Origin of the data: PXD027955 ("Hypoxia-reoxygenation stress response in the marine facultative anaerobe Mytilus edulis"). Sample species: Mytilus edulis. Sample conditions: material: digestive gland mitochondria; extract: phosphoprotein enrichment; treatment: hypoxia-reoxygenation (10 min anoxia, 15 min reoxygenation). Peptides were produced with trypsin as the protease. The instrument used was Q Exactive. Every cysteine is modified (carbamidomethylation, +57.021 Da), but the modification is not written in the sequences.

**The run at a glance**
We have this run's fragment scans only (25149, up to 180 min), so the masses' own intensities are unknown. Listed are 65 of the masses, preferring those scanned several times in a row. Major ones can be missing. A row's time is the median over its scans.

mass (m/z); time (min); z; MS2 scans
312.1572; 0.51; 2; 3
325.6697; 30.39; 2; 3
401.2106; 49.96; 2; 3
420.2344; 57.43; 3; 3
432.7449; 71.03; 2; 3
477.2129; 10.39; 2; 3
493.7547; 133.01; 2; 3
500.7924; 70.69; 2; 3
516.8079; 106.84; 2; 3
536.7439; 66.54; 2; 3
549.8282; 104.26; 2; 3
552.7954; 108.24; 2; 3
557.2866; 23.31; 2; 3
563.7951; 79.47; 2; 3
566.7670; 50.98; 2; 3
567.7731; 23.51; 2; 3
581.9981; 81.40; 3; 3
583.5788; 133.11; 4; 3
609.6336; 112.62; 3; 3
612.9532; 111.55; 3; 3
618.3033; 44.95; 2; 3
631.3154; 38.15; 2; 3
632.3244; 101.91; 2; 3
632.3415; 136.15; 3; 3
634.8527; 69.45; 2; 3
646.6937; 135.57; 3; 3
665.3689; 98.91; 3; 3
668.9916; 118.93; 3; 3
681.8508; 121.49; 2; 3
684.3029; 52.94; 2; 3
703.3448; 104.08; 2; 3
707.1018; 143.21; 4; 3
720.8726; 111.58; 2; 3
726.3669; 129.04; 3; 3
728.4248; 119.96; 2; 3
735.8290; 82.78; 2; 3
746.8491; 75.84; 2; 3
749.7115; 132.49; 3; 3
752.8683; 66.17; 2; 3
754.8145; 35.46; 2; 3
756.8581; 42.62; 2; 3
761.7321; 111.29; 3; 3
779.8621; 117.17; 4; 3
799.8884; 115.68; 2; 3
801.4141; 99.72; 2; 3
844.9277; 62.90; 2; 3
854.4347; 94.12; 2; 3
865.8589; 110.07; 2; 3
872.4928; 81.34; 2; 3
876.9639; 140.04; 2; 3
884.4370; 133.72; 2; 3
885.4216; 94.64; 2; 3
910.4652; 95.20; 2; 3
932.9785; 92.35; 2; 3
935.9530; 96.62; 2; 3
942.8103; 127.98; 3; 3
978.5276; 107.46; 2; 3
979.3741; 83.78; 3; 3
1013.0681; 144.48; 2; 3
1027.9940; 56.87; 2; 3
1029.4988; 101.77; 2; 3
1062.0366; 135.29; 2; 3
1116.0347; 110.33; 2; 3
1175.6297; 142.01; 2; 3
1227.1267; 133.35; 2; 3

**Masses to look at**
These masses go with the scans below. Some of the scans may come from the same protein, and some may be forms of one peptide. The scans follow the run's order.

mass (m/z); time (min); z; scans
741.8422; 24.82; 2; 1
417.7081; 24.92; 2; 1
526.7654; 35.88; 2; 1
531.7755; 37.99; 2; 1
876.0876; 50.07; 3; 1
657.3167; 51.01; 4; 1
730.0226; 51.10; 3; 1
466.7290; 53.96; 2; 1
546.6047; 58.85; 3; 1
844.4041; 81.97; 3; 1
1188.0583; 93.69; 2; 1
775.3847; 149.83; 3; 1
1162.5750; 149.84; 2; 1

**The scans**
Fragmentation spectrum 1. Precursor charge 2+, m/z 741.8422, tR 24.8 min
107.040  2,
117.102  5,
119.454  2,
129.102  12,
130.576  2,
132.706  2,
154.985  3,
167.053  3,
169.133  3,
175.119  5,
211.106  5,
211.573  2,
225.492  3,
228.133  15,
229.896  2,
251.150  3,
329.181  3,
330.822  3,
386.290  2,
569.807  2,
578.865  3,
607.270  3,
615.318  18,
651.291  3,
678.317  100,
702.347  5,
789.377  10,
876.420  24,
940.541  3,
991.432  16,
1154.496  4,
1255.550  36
Best hit: VQTYDSSSPQQSR
Confidence: 0.99
Ions assigned:
- 175.119: y1
- 615.318: y5
- 702.347: y6
- 789.377: y7
- 876.420: y8
- 991.432: y9
- 1154.496: y10
- 1255.550: y11
- 228.133: b2
- 329.181: b3
- 607.270: b5
- 211.106: b2-NH3

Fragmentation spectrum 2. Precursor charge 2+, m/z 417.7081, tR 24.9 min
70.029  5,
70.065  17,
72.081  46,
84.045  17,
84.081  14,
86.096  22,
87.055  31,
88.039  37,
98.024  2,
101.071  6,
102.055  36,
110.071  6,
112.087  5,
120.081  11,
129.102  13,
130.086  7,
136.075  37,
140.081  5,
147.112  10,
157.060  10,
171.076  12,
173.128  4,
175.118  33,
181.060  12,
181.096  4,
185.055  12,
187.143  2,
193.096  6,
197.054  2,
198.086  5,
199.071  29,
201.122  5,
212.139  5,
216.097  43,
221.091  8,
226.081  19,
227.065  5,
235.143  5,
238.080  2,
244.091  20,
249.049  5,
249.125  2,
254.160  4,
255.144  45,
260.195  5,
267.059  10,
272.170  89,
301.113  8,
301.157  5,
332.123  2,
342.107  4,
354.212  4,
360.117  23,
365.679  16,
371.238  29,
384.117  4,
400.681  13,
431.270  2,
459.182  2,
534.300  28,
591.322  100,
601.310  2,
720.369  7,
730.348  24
Best hit: NEGYVPR
Confidence: 0.99
Ions assigned:
- 175.118: y1
- 272.170: y2
- 371.238: y3
- 534.300: y4
- 591.322: y5
- 720.369: y6
- 244.091: b2
- 301.113: b3
- 254.160: y2-H2O
- 255.144: y2-NH3
- 354.212: y3-NH3
- 226.081: b2-H2O
- 227.065: b2-NH3
- 87.055: a1
- 216.097: a2
- 193.096: internal GY-CO
- 221.091: internal GY
- 70.065: immonium P
- 72.081: immonium V
- 84.045: immonium E-H2O
- 102.055: immonium E
- 112.087: immonium R-NH3
- 136.075: immonium Y

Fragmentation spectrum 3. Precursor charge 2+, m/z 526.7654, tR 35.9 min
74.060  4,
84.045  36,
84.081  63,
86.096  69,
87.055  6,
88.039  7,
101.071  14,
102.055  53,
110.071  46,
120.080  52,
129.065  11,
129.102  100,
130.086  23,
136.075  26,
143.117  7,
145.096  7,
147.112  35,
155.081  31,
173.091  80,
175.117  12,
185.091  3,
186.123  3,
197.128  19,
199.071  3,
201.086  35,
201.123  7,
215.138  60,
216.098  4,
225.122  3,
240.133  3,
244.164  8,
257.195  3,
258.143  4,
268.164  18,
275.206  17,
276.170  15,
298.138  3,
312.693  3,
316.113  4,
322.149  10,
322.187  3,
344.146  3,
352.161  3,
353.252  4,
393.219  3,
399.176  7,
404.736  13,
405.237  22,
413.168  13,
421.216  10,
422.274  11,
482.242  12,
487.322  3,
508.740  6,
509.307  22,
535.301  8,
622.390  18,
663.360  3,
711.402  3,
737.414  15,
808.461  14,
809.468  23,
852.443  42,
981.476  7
Best hit: AEDDLSFKK
Confidence: 0.99
Ions assigned:
- 147.112: y1
- 275.206: y2
- 422.274: y3
- 509.307: y4
- 622.390: y5
- 737.414: y6
- 852.443: y7
- 981.476: y8
- 201.086: b2
- 316.113: b3
- 129.102: y1-H2O
- 130.086: y1-NH3
- 257.195: y2-H2O
- 482.242: y8-H2O(2+)
- 173.091: a2
- 344.146: internal DDL
- 84.045: immonium E-H2O
- 84.081: immonium K-NH3
- 86.096: immonium L/I
- 88.039: immonium D
- 102.055: immonium E
- 120.080: immonium F

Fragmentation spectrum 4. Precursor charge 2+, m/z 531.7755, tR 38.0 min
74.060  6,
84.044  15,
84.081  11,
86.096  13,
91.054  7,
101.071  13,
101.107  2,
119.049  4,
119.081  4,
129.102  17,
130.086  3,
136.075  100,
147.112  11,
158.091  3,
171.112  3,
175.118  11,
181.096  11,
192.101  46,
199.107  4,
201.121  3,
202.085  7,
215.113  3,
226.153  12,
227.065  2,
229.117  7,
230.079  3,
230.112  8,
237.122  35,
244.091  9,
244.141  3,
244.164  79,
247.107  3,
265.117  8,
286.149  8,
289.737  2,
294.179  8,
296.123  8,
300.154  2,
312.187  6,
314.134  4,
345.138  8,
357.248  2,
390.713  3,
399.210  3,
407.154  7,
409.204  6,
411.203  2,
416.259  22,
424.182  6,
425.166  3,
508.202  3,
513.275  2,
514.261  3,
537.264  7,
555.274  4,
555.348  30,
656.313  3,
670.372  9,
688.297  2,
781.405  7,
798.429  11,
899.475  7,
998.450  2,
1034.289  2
Best hit: YTQDPTIPK
Confidence: 0.99
Ions assigned:
- 147.112: y1
- 244.164: y2
- 357.248: y3
- 555.348: y5
- 670.372: y6
- 798.429: y7
- 899.475: y8
- 265.117: b2
- 508.202: b4
- 129.102: y1-H2O
- 130.086: y1-NH3
- 226.153: y2-H2O
- 781.405: y7-NH3
- 390.713: y7-H2O(2+)
- 247.107: b2-H2O
- 688.297: b6-H2O
- 237.122: a2
- 171.112: internal PT-CO
- 181.096: internal PT-H2O
- 199.107: internal PT
- 230.112: internal TQ
- 244.091: internal QD
- 296.123: internal DPT-H2O
- 314.134: internal DPT
- 345.138: internal TQD
- 74.060: immonium T
- 84.044: immonium Q-NH3
- 84.081: immonium K-NH3
- 86.096: immonium L/I
- 101.071: immonium Q
- 101.107: immonium K
- 136.075: immonium Y

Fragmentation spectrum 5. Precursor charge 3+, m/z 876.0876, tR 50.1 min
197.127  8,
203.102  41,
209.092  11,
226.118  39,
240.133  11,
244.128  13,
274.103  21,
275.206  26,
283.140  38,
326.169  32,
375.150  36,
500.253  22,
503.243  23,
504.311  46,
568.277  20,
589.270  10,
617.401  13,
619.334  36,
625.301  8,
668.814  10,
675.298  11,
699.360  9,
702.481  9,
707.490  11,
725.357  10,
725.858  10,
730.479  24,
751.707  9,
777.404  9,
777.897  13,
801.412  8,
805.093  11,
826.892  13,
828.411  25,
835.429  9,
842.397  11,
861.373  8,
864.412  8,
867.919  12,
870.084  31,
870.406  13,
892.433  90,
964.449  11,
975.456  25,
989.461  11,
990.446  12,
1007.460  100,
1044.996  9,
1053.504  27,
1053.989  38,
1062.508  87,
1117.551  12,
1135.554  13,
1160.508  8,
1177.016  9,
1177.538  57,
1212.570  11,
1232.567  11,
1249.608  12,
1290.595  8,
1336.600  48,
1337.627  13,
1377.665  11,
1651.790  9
Best hit: TTGDKPVEFSDLSNKN[+0.9840]GTDDTQKK
Confidence: 0.99
Ions assigned:
- 275.206: y2
- 504.311: y4
- 619.334: y5
- 835.429: y7
- 892.433: y8
- 1007.460: y9
- 1135.554: y10
- 568.277: y10(2+)
- 1249.608: y11
- 625.301: y11(2+)
- 668.814: y12(2+)
- 725.357: y13(2+)
- 1651.790: y15
- 964.449: y17(2+)
- 1212.570: y22(2+)
- 842.397: y23(3+)
- 203.102: b2
- 375.150: b4
- 503.243: b5
- 699.360: b7
- 828.411: b8
- 1062.508: b10
- 1177.538: b11
- 589.270: b11(2+)
- 1377.665: b13
- 867.919: b16(2+)
- 989.461: y9-H2O
- 990.446: y9-NH3
- 1117.551: y10-H2O
- 1232.567: y11-NH3
- 1053.504: y19-H2O(2+)
- 1053.989: y19-NH3(2+)
- 1160.508: b11-NH3
- 870.084: prec-H2O(3+)
- 870.406: prec-NH3(3+)
- 197.127: internal PV
- 244.128: internal DK
- 274.103: internal TGD
- 326.169: internal PVE
- 675.298: internal PVEFSD
- 725.858: y13(2+)+i

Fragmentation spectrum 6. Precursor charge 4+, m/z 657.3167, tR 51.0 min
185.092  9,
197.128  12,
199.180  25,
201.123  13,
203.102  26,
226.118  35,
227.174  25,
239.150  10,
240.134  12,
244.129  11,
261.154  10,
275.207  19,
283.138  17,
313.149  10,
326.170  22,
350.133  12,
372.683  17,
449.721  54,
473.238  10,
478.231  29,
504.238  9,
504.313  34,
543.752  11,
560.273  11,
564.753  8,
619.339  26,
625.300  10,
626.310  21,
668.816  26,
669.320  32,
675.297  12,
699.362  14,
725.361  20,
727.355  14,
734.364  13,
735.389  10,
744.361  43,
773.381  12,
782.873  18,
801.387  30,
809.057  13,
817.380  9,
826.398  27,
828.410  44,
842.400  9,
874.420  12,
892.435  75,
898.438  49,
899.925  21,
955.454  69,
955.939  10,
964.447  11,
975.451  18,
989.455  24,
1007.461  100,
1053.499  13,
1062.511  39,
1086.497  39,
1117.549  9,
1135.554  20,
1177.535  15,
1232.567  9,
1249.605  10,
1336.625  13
Same neutral mass as scan 5, in a different charge state. Shared peaks include that scan's y9, y10, y11, y11(2+), y12(2+), y13(2+), y17(2+) and y23(3+).
Best hit: TTGDKPVEFSDLSNKN[+0.9840]GTDDTQKK
Confidence: 0.99
Ions assigned:
- 275.207: y2
- 504.313: y4
- 619.339: y5
- 734.364: y6
- 892.435: y8
- 1007.461: y9
- 504.238: y9(2+)
- 1135.554: y10
- 1249.605: y11
- 625.300: y11(2+)
- 1336.625: y12
- 668.816: y12(2+)
- 725.361: y13(2+)
- 782.873: y14(2+)
- 826.398: y15(2+)
- 899.925: y16(2+)
- 964.447: y17(2+)
- 842.400: y23(3+)
- 203.102: b2
- 699.362: b7
- 828.410: b8
- 1062.511: b10
- 1177.535: b11
- 874.420: y8-H2O
- 989.455: y9-H2O
- 1117.549: y10-H2O
- 1232.567: y11-NH3
- 817.380: y15-H2O(2+)
- 955.939: y17-NH3(2+)
- 1053.499: y19-H2O(2+)
- 185.092: b2-H2O
- 801.387: b15-H2O(2+)
- 197.128: internal PV
- 201.123: internal LS
- 244.129: internal DK
- 326.170: internal PVE
- 350.133: internal FSD
- 473.238: internal PVEF
- 560.273: internal PVEFS
- 675.297: internal PVEFSD
- 669.320: y12(2+)+i

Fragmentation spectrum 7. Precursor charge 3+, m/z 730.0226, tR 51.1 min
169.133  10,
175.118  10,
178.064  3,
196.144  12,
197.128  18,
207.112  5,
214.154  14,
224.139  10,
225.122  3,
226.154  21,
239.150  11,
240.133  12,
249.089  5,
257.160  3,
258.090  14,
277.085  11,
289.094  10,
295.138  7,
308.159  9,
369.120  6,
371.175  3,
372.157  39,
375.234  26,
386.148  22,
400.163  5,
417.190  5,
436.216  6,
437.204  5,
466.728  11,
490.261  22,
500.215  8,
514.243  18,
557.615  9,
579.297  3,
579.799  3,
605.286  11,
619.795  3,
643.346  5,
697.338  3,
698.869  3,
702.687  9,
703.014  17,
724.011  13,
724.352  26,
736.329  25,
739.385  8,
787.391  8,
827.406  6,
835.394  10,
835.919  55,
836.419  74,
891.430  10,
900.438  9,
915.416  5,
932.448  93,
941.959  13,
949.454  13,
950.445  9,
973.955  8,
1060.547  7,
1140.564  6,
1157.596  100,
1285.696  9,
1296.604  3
Best hit: QLM[+15.9949]EPCQKPKPVMDDLSR
Confidence: 0.99
Ions assigned:
- 175.118: y1
- 375.234: y3
- 490.261: y4
- 605.286: y5
- 736.329: y6
- 835.394: y7
- 932.448: y8
- 466.728: y8(2+)
- 1060.547: y9
- 1157.596: y10
- 579.297: y10(2+)
- 1285.696: y11
- 643.346: y11(2+)
- 787.391: y13(2+)
- 835.919: y14(2+)
- 900.438: y15(2+)
- 973.955: y16(2+)
- 915.416: y8-NH3
- 1140.564: y10-NH3
- 698.869: y12-NH3(2+)
- 827.406: y14-NH3(2+)
- 891.430: y15-H2O(2+)
- 941.959: y16-CH4SO(2+)
- 224.139: b2-H2O
- 225.122: b2-NH3
- 371.175: b3-H2O
- 372.157: b3-NH3
- 500.215: b4-H2O
- 619.795: b10-H2O(2+)
- 214.154: a2
- 724.011: prec-H2O(3+)
- 724.352: prec-NH3(3+)
- 169.133: internal PV-CO
- 197.128: internal PV
- 226.154: internal KP
- 249.089: internal M[+15.9949]E-CO
- 257.160: internal QK
- 258.090: internal PC
- 277.085: internal M[+15.9949]E
- 289.094: internal CQ
- 386.148: internal PCQ
- 417.190: internal CQK
- 514.243: internal PCQK
- 739.385: internal PCQKPK
- 579.799: y10(2+)+i
- 836.419: y14(2+)+i

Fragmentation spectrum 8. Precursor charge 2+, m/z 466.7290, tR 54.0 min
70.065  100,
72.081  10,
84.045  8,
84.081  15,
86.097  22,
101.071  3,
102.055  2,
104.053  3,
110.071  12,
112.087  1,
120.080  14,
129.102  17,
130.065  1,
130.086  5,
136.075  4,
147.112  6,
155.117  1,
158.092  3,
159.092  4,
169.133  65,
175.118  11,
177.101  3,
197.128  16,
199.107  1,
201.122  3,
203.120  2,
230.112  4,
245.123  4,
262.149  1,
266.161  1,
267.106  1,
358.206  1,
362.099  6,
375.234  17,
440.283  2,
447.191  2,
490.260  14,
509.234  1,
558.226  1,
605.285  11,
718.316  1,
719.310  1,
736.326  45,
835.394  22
Against scan 7, the neutral mass is about 1255.60 Da lighter. The peaks in common include that scan's y1, y3, y4, y5, y6 and y7.
Best hit: PVMDDLSR
Confidence: 0.99
Ions assigned:
- 175.118: y1
- 262.149: y2
- 375.234: y3
- 490.260: y4
- 605.285: y5
- 736.326: y6
- 835.394: y7
- 197.128: b2
- 558.226: b5
- 158.092: y1-NH3
- 245.123: y2-NH3
- 358.206: y3-NH3
- 718.316: y6-H2O
- 169.133: a2
- 201.122: internal LS
- 362.099: internal MDD
- 70.065: immonium P
- 72.081: immonium V
- 86.097: immonium L/I
- 104.053: immonium M
- 112.087: immonium R-NH3

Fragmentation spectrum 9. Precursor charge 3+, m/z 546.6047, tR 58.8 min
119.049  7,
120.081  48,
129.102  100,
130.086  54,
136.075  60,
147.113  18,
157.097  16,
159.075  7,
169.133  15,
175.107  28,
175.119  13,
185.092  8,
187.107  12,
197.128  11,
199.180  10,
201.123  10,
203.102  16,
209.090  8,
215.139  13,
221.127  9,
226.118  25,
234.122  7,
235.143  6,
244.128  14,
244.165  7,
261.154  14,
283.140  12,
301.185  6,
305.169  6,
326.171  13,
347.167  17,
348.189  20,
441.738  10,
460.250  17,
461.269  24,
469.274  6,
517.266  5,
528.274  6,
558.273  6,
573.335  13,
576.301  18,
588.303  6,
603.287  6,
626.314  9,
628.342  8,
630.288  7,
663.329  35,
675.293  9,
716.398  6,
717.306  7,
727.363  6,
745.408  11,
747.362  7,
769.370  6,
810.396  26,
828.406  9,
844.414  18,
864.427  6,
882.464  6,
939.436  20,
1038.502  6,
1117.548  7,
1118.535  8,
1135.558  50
Relative to scan 6, this peptide measures about 988.45 Da lighter. Recurring here: scan 6's b2 and b8. Moved by the same mass: scan 6's y10 to 147.113 (y1 here), y11 to 261.154 (y2 here), y12 to 348.189 (y3 here).
Best hit: TTGDKPVEFSDLSNK
Confidence: 0.99
Ions assigned:
- 147.113: y1
- 261.154: y2
- 348.189: y3
- 461.269: y4
- 576.301: y5
- 663.329: y6
- 810.396: y7
- 939.436: y8
- 1038.502: y9
- 1135.558: y10
- 203.102: b2
- 828.406: b8
- 129.102: y1-H2O
- 130.086: y1-NH3
- 244.128: y2-NH3
- 1117.548: y10-H2O
- 1118.535: y10-NH3
- 185.092: b2-H2O
- 175.107: a2
- 159.075: internal TG
- 169.133: internal PV-CO
- 197.128: internal PV
- 201.123: internal LS
- 326.171: internal PVE
- 675.293: internal PVEFSD
- 120.081: immonium F

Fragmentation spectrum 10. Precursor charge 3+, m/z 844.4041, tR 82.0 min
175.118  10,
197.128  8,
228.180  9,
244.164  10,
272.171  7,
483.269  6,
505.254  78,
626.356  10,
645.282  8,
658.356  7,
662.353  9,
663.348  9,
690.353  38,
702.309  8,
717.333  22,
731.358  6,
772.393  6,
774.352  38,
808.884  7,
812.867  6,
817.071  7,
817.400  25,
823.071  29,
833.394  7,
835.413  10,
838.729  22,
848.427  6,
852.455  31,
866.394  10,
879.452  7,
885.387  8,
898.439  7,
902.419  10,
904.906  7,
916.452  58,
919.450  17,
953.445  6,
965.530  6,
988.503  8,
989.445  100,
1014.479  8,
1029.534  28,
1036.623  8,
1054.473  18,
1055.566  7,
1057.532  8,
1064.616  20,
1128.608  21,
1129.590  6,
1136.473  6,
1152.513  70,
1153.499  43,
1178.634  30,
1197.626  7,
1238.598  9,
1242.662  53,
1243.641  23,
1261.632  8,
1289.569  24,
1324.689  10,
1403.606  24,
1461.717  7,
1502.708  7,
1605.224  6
Best hit: RVM[+15.9949]SSLPELVNHYSQGPDGLCR
Confidence: 0.90
Ions assigned:
- 175.118: y1
- 505.254: y4
- 717.333: y6
- 774.352: y7
- 902.419: y8
- 989.445: y9
- 1152.513: y10
- 1289.569: y11
- 645.282: y11(2+)
- 1403.606: y12
- 702.309: y12(2+)
- 1502.708: y13
- 690.353: b6
- 916.452: b8
- 1029.534: b9
- 1128.608: b10
- 1242.662: b11
- 879.452: b15(2+)
- 885.387: y8-NH3
- 626.356: b6-CH4SO
- 852.455: b8-CH4SO
- 898.439: b8-H2O
- 228.180: a2
- 823.071: prec-CH4SO(3+)
- 838.729: prec-NH3(3+)

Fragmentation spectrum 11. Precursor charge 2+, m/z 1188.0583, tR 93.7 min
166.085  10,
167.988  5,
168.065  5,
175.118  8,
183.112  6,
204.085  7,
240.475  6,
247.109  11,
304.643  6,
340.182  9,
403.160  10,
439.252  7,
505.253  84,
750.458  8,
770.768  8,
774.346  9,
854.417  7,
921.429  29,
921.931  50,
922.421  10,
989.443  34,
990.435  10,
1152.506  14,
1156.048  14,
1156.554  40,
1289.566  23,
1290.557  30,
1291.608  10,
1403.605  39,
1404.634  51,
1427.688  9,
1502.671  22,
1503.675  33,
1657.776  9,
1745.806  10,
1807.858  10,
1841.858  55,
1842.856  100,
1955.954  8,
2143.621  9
Against scan 10, this peptide measures about 156.09 Da lighter. Shared peaks include that scan's y1, y4, y7, y9, y10, y11 and y12.
Best hit: VM[+15.9949]SSLPELVNHYSQGPDGLCR
Confidence: 0.99
Ions assigned:
- 175.118: y1
- 505.253: y4
- 774.346: y7
- 989.443: y9
- 1152.506: y10
- 1289.566: y11
- 1403.605: y12
- 1502.671: y13
- 1841.858: y16
- 921.429: y16(2+)
- 247.109: b2
- 183.112: b2-CH4SO
- 403.160: b4-H2O
- 1156.048: prec-CH4SO(2+)
- 340.182: internal LPE
- 439.252: internal PELV
- 921.931: y16(2+)+i
- 1503.675: y13+i
- 1842.856: y16+i

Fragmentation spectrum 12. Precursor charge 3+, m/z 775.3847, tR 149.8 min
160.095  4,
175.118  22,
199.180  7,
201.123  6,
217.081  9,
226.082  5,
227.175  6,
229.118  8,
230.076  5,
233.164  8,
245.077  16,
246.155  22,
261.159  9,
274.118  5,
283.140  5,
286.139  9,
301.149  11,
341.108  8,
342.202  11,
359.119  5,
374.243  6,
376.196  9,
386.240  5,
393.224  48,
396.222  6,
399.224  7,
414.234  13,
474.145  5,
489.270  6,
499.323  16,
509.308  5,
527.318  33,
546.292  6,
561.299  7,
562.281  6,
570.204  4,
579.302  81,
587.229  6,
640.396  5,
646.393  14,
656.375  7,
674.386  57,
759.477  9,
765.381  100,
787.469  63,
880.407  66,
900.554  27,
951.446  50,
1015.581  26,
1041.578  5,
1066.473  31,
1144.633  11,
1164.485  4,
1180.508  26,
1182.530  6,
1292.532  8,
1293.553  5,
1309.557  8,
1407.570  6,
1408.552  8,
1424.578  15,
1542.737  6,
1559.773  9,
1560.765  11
Best hit: KGDLLFLLDENDADWWFAR
Confidence: 0.99
Ions assigned:
- 175.118: y1
- 246.155: y2
- 393.224: y3
- 579.302: y4
- 765.381: y5
- 880.407: y6
- 951.446: y7
- 1066.473: y8
- 1180.508: y9
- 1309.557: y10
- 1424.578: y11
- 301.149: b3
- 414.234: b4
- 527.318: b5
- 674.386: b6
- 787.469: b7
- 900.554: b8
- 1015.581: b9
- 1144.633: b10
- 376.196: y3-NH3
- 562.281: y4-NH3
- 1292.532: y10-NH3
- 283.140: b3-H2O
- 396.222: b4-H2O
- 509.308: b5-H2O
- 656.375: b6-H2O
- 1542.737: b14-NH3
- 386.240: a4
- 499.323: a5
- 646.393: a6
- 759.477: a7
- 199.180: internal LL-CO
- 201.123: internal DL-CO
- 217.081: internal DE-CO
- 227.175: internal LL
- 229.118: internal DL
- 230.076: internal ND
- 233.164: internal LF-CO
- 245.077: internal DE
- 261.159: internal LF
- 286.139: internal GDL
- 341.108: internal DEN-H2O
- 342.202: internal DLL
- 359.119: internal DEN
- 374.243: internal LLF
- 399.224: internal GDLL
- 474.145: internal DEND
- 489.270: internal DLLF

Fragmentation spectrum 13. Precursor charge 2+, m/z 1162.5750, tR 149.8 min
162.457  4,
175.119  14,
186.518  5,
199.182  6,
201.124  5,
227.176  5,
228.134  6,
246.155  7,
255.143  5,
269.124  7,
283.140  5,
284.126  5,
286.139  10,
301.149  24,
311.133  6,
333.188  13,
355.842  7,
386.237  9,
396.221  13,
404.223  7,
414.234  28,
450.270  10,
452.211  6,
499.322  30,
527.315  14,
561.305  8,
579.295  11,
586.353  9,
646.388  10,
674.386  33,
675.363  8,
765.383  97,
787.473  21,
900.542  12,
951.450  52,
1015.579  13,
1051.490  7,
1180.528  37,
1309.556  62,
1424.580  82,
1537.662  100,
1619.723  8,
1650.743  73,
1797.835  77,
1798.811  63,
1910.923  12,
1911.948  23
Same neutral mass as scan 12, in a different charge state and at about the same time. Shared peaks include scan 12's y1, y2, y4, y5, y7, y9, y10 and y11.
Best hit: KGDLLFLLDENDADWWFAR
Confidence: 0.99
Ions assigned:
- 175.119: y1
- 246.155: y2
- 579.295: y4
- 765.383: y5
- 951.450: y7
- 1180.528: y9
- 1309.556: y10
- 1424.580: y11
- 1537.662: y12
- 1650.743: y13
- 1797.835: y14
- 1910.923: y15
- 301.149: b3
- 414.234: b4
- 527.315: b5
- 674.386: b6
- 787.473: b7
- 900.542: b8
- 1015.579: b9
- 283.140: b3-H2O
- 284.126: b3-NH3
- 396.221: b4-H2O
- 386.237: a4
- 499.322: a5
- 646.388: a6
- 199.182: internal LL-CO
- 227.176: internal LL
- 286.139: internal GDL

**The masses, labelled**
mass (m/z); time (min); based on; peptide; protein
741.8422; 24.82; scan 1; VQTYDSSSPQQSR; Colorectal mutant cancer protein (A0A8S3QQ77)
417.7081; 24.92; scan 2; NEGYVPR; Tyrosine-protein kinase (A0A8S3Q462)
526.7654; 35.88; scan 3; AEDDLSFKK; Tyrosine-protein kinase (A0A8S3Q462)
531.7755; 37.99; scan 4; YTQDPTIPK; Tyrosine-protein kinase (A0A8S3Q462)
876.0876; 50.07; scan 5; TTGDKPVEFSDLSNKN[+0.9840]GTDDTQKK; Tyrosine-protein kinase (A0A8S3Q462)
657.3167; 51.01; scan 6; TTGDKPVEFSDLSNKN[+0.9840]GTDDTQKK; Tyrosine-protein kinase (A0A8S3Q462)
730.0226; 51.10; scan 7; QLM[+15.9949]EPCQKPKPVMDDLSR; Tyrosine-protein kinase (A0A8S3Q462)
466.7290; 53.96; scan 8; PVMDDLSR; Tyrosine-protein kinase (A0A8S3Q462)
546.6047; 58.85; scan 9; TTGDKPVEFSDLSNK; Tyrosine-protein kinase (A0A8S3Q462)
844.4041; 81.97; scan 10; RVM[+15.9949]SSLPELVNHYSQGPDGLCR; Tyrosine-protein kinase (A0A8S3Q462)
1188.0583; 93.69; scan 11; VM[+15.9949]SSLPELVNHYSQGPDGLCR; Tyrosine-protein kinase (A0A8S3Q462)
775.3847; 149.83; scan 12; KGDLLFLLDENDADWWFAR; Tyrosine-protein kinase (A0A8S3Q462)
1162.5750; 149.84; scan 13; KGDLLFLLDENDADWWFAR; Tyrosine-protein kinase (A0A8S3Q462)

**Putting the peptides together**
- Scans 2, 3, 4, 5, 6, 7, 8, 9, 10, 11, 12 and 13: 10 peptides of Tyrosine-protein kinase (MEDL_6393, A0A8S3Q462). These scans cover residues 8-31, 36-44, 78-104, 115-121 and 206-245 of its 525 residues.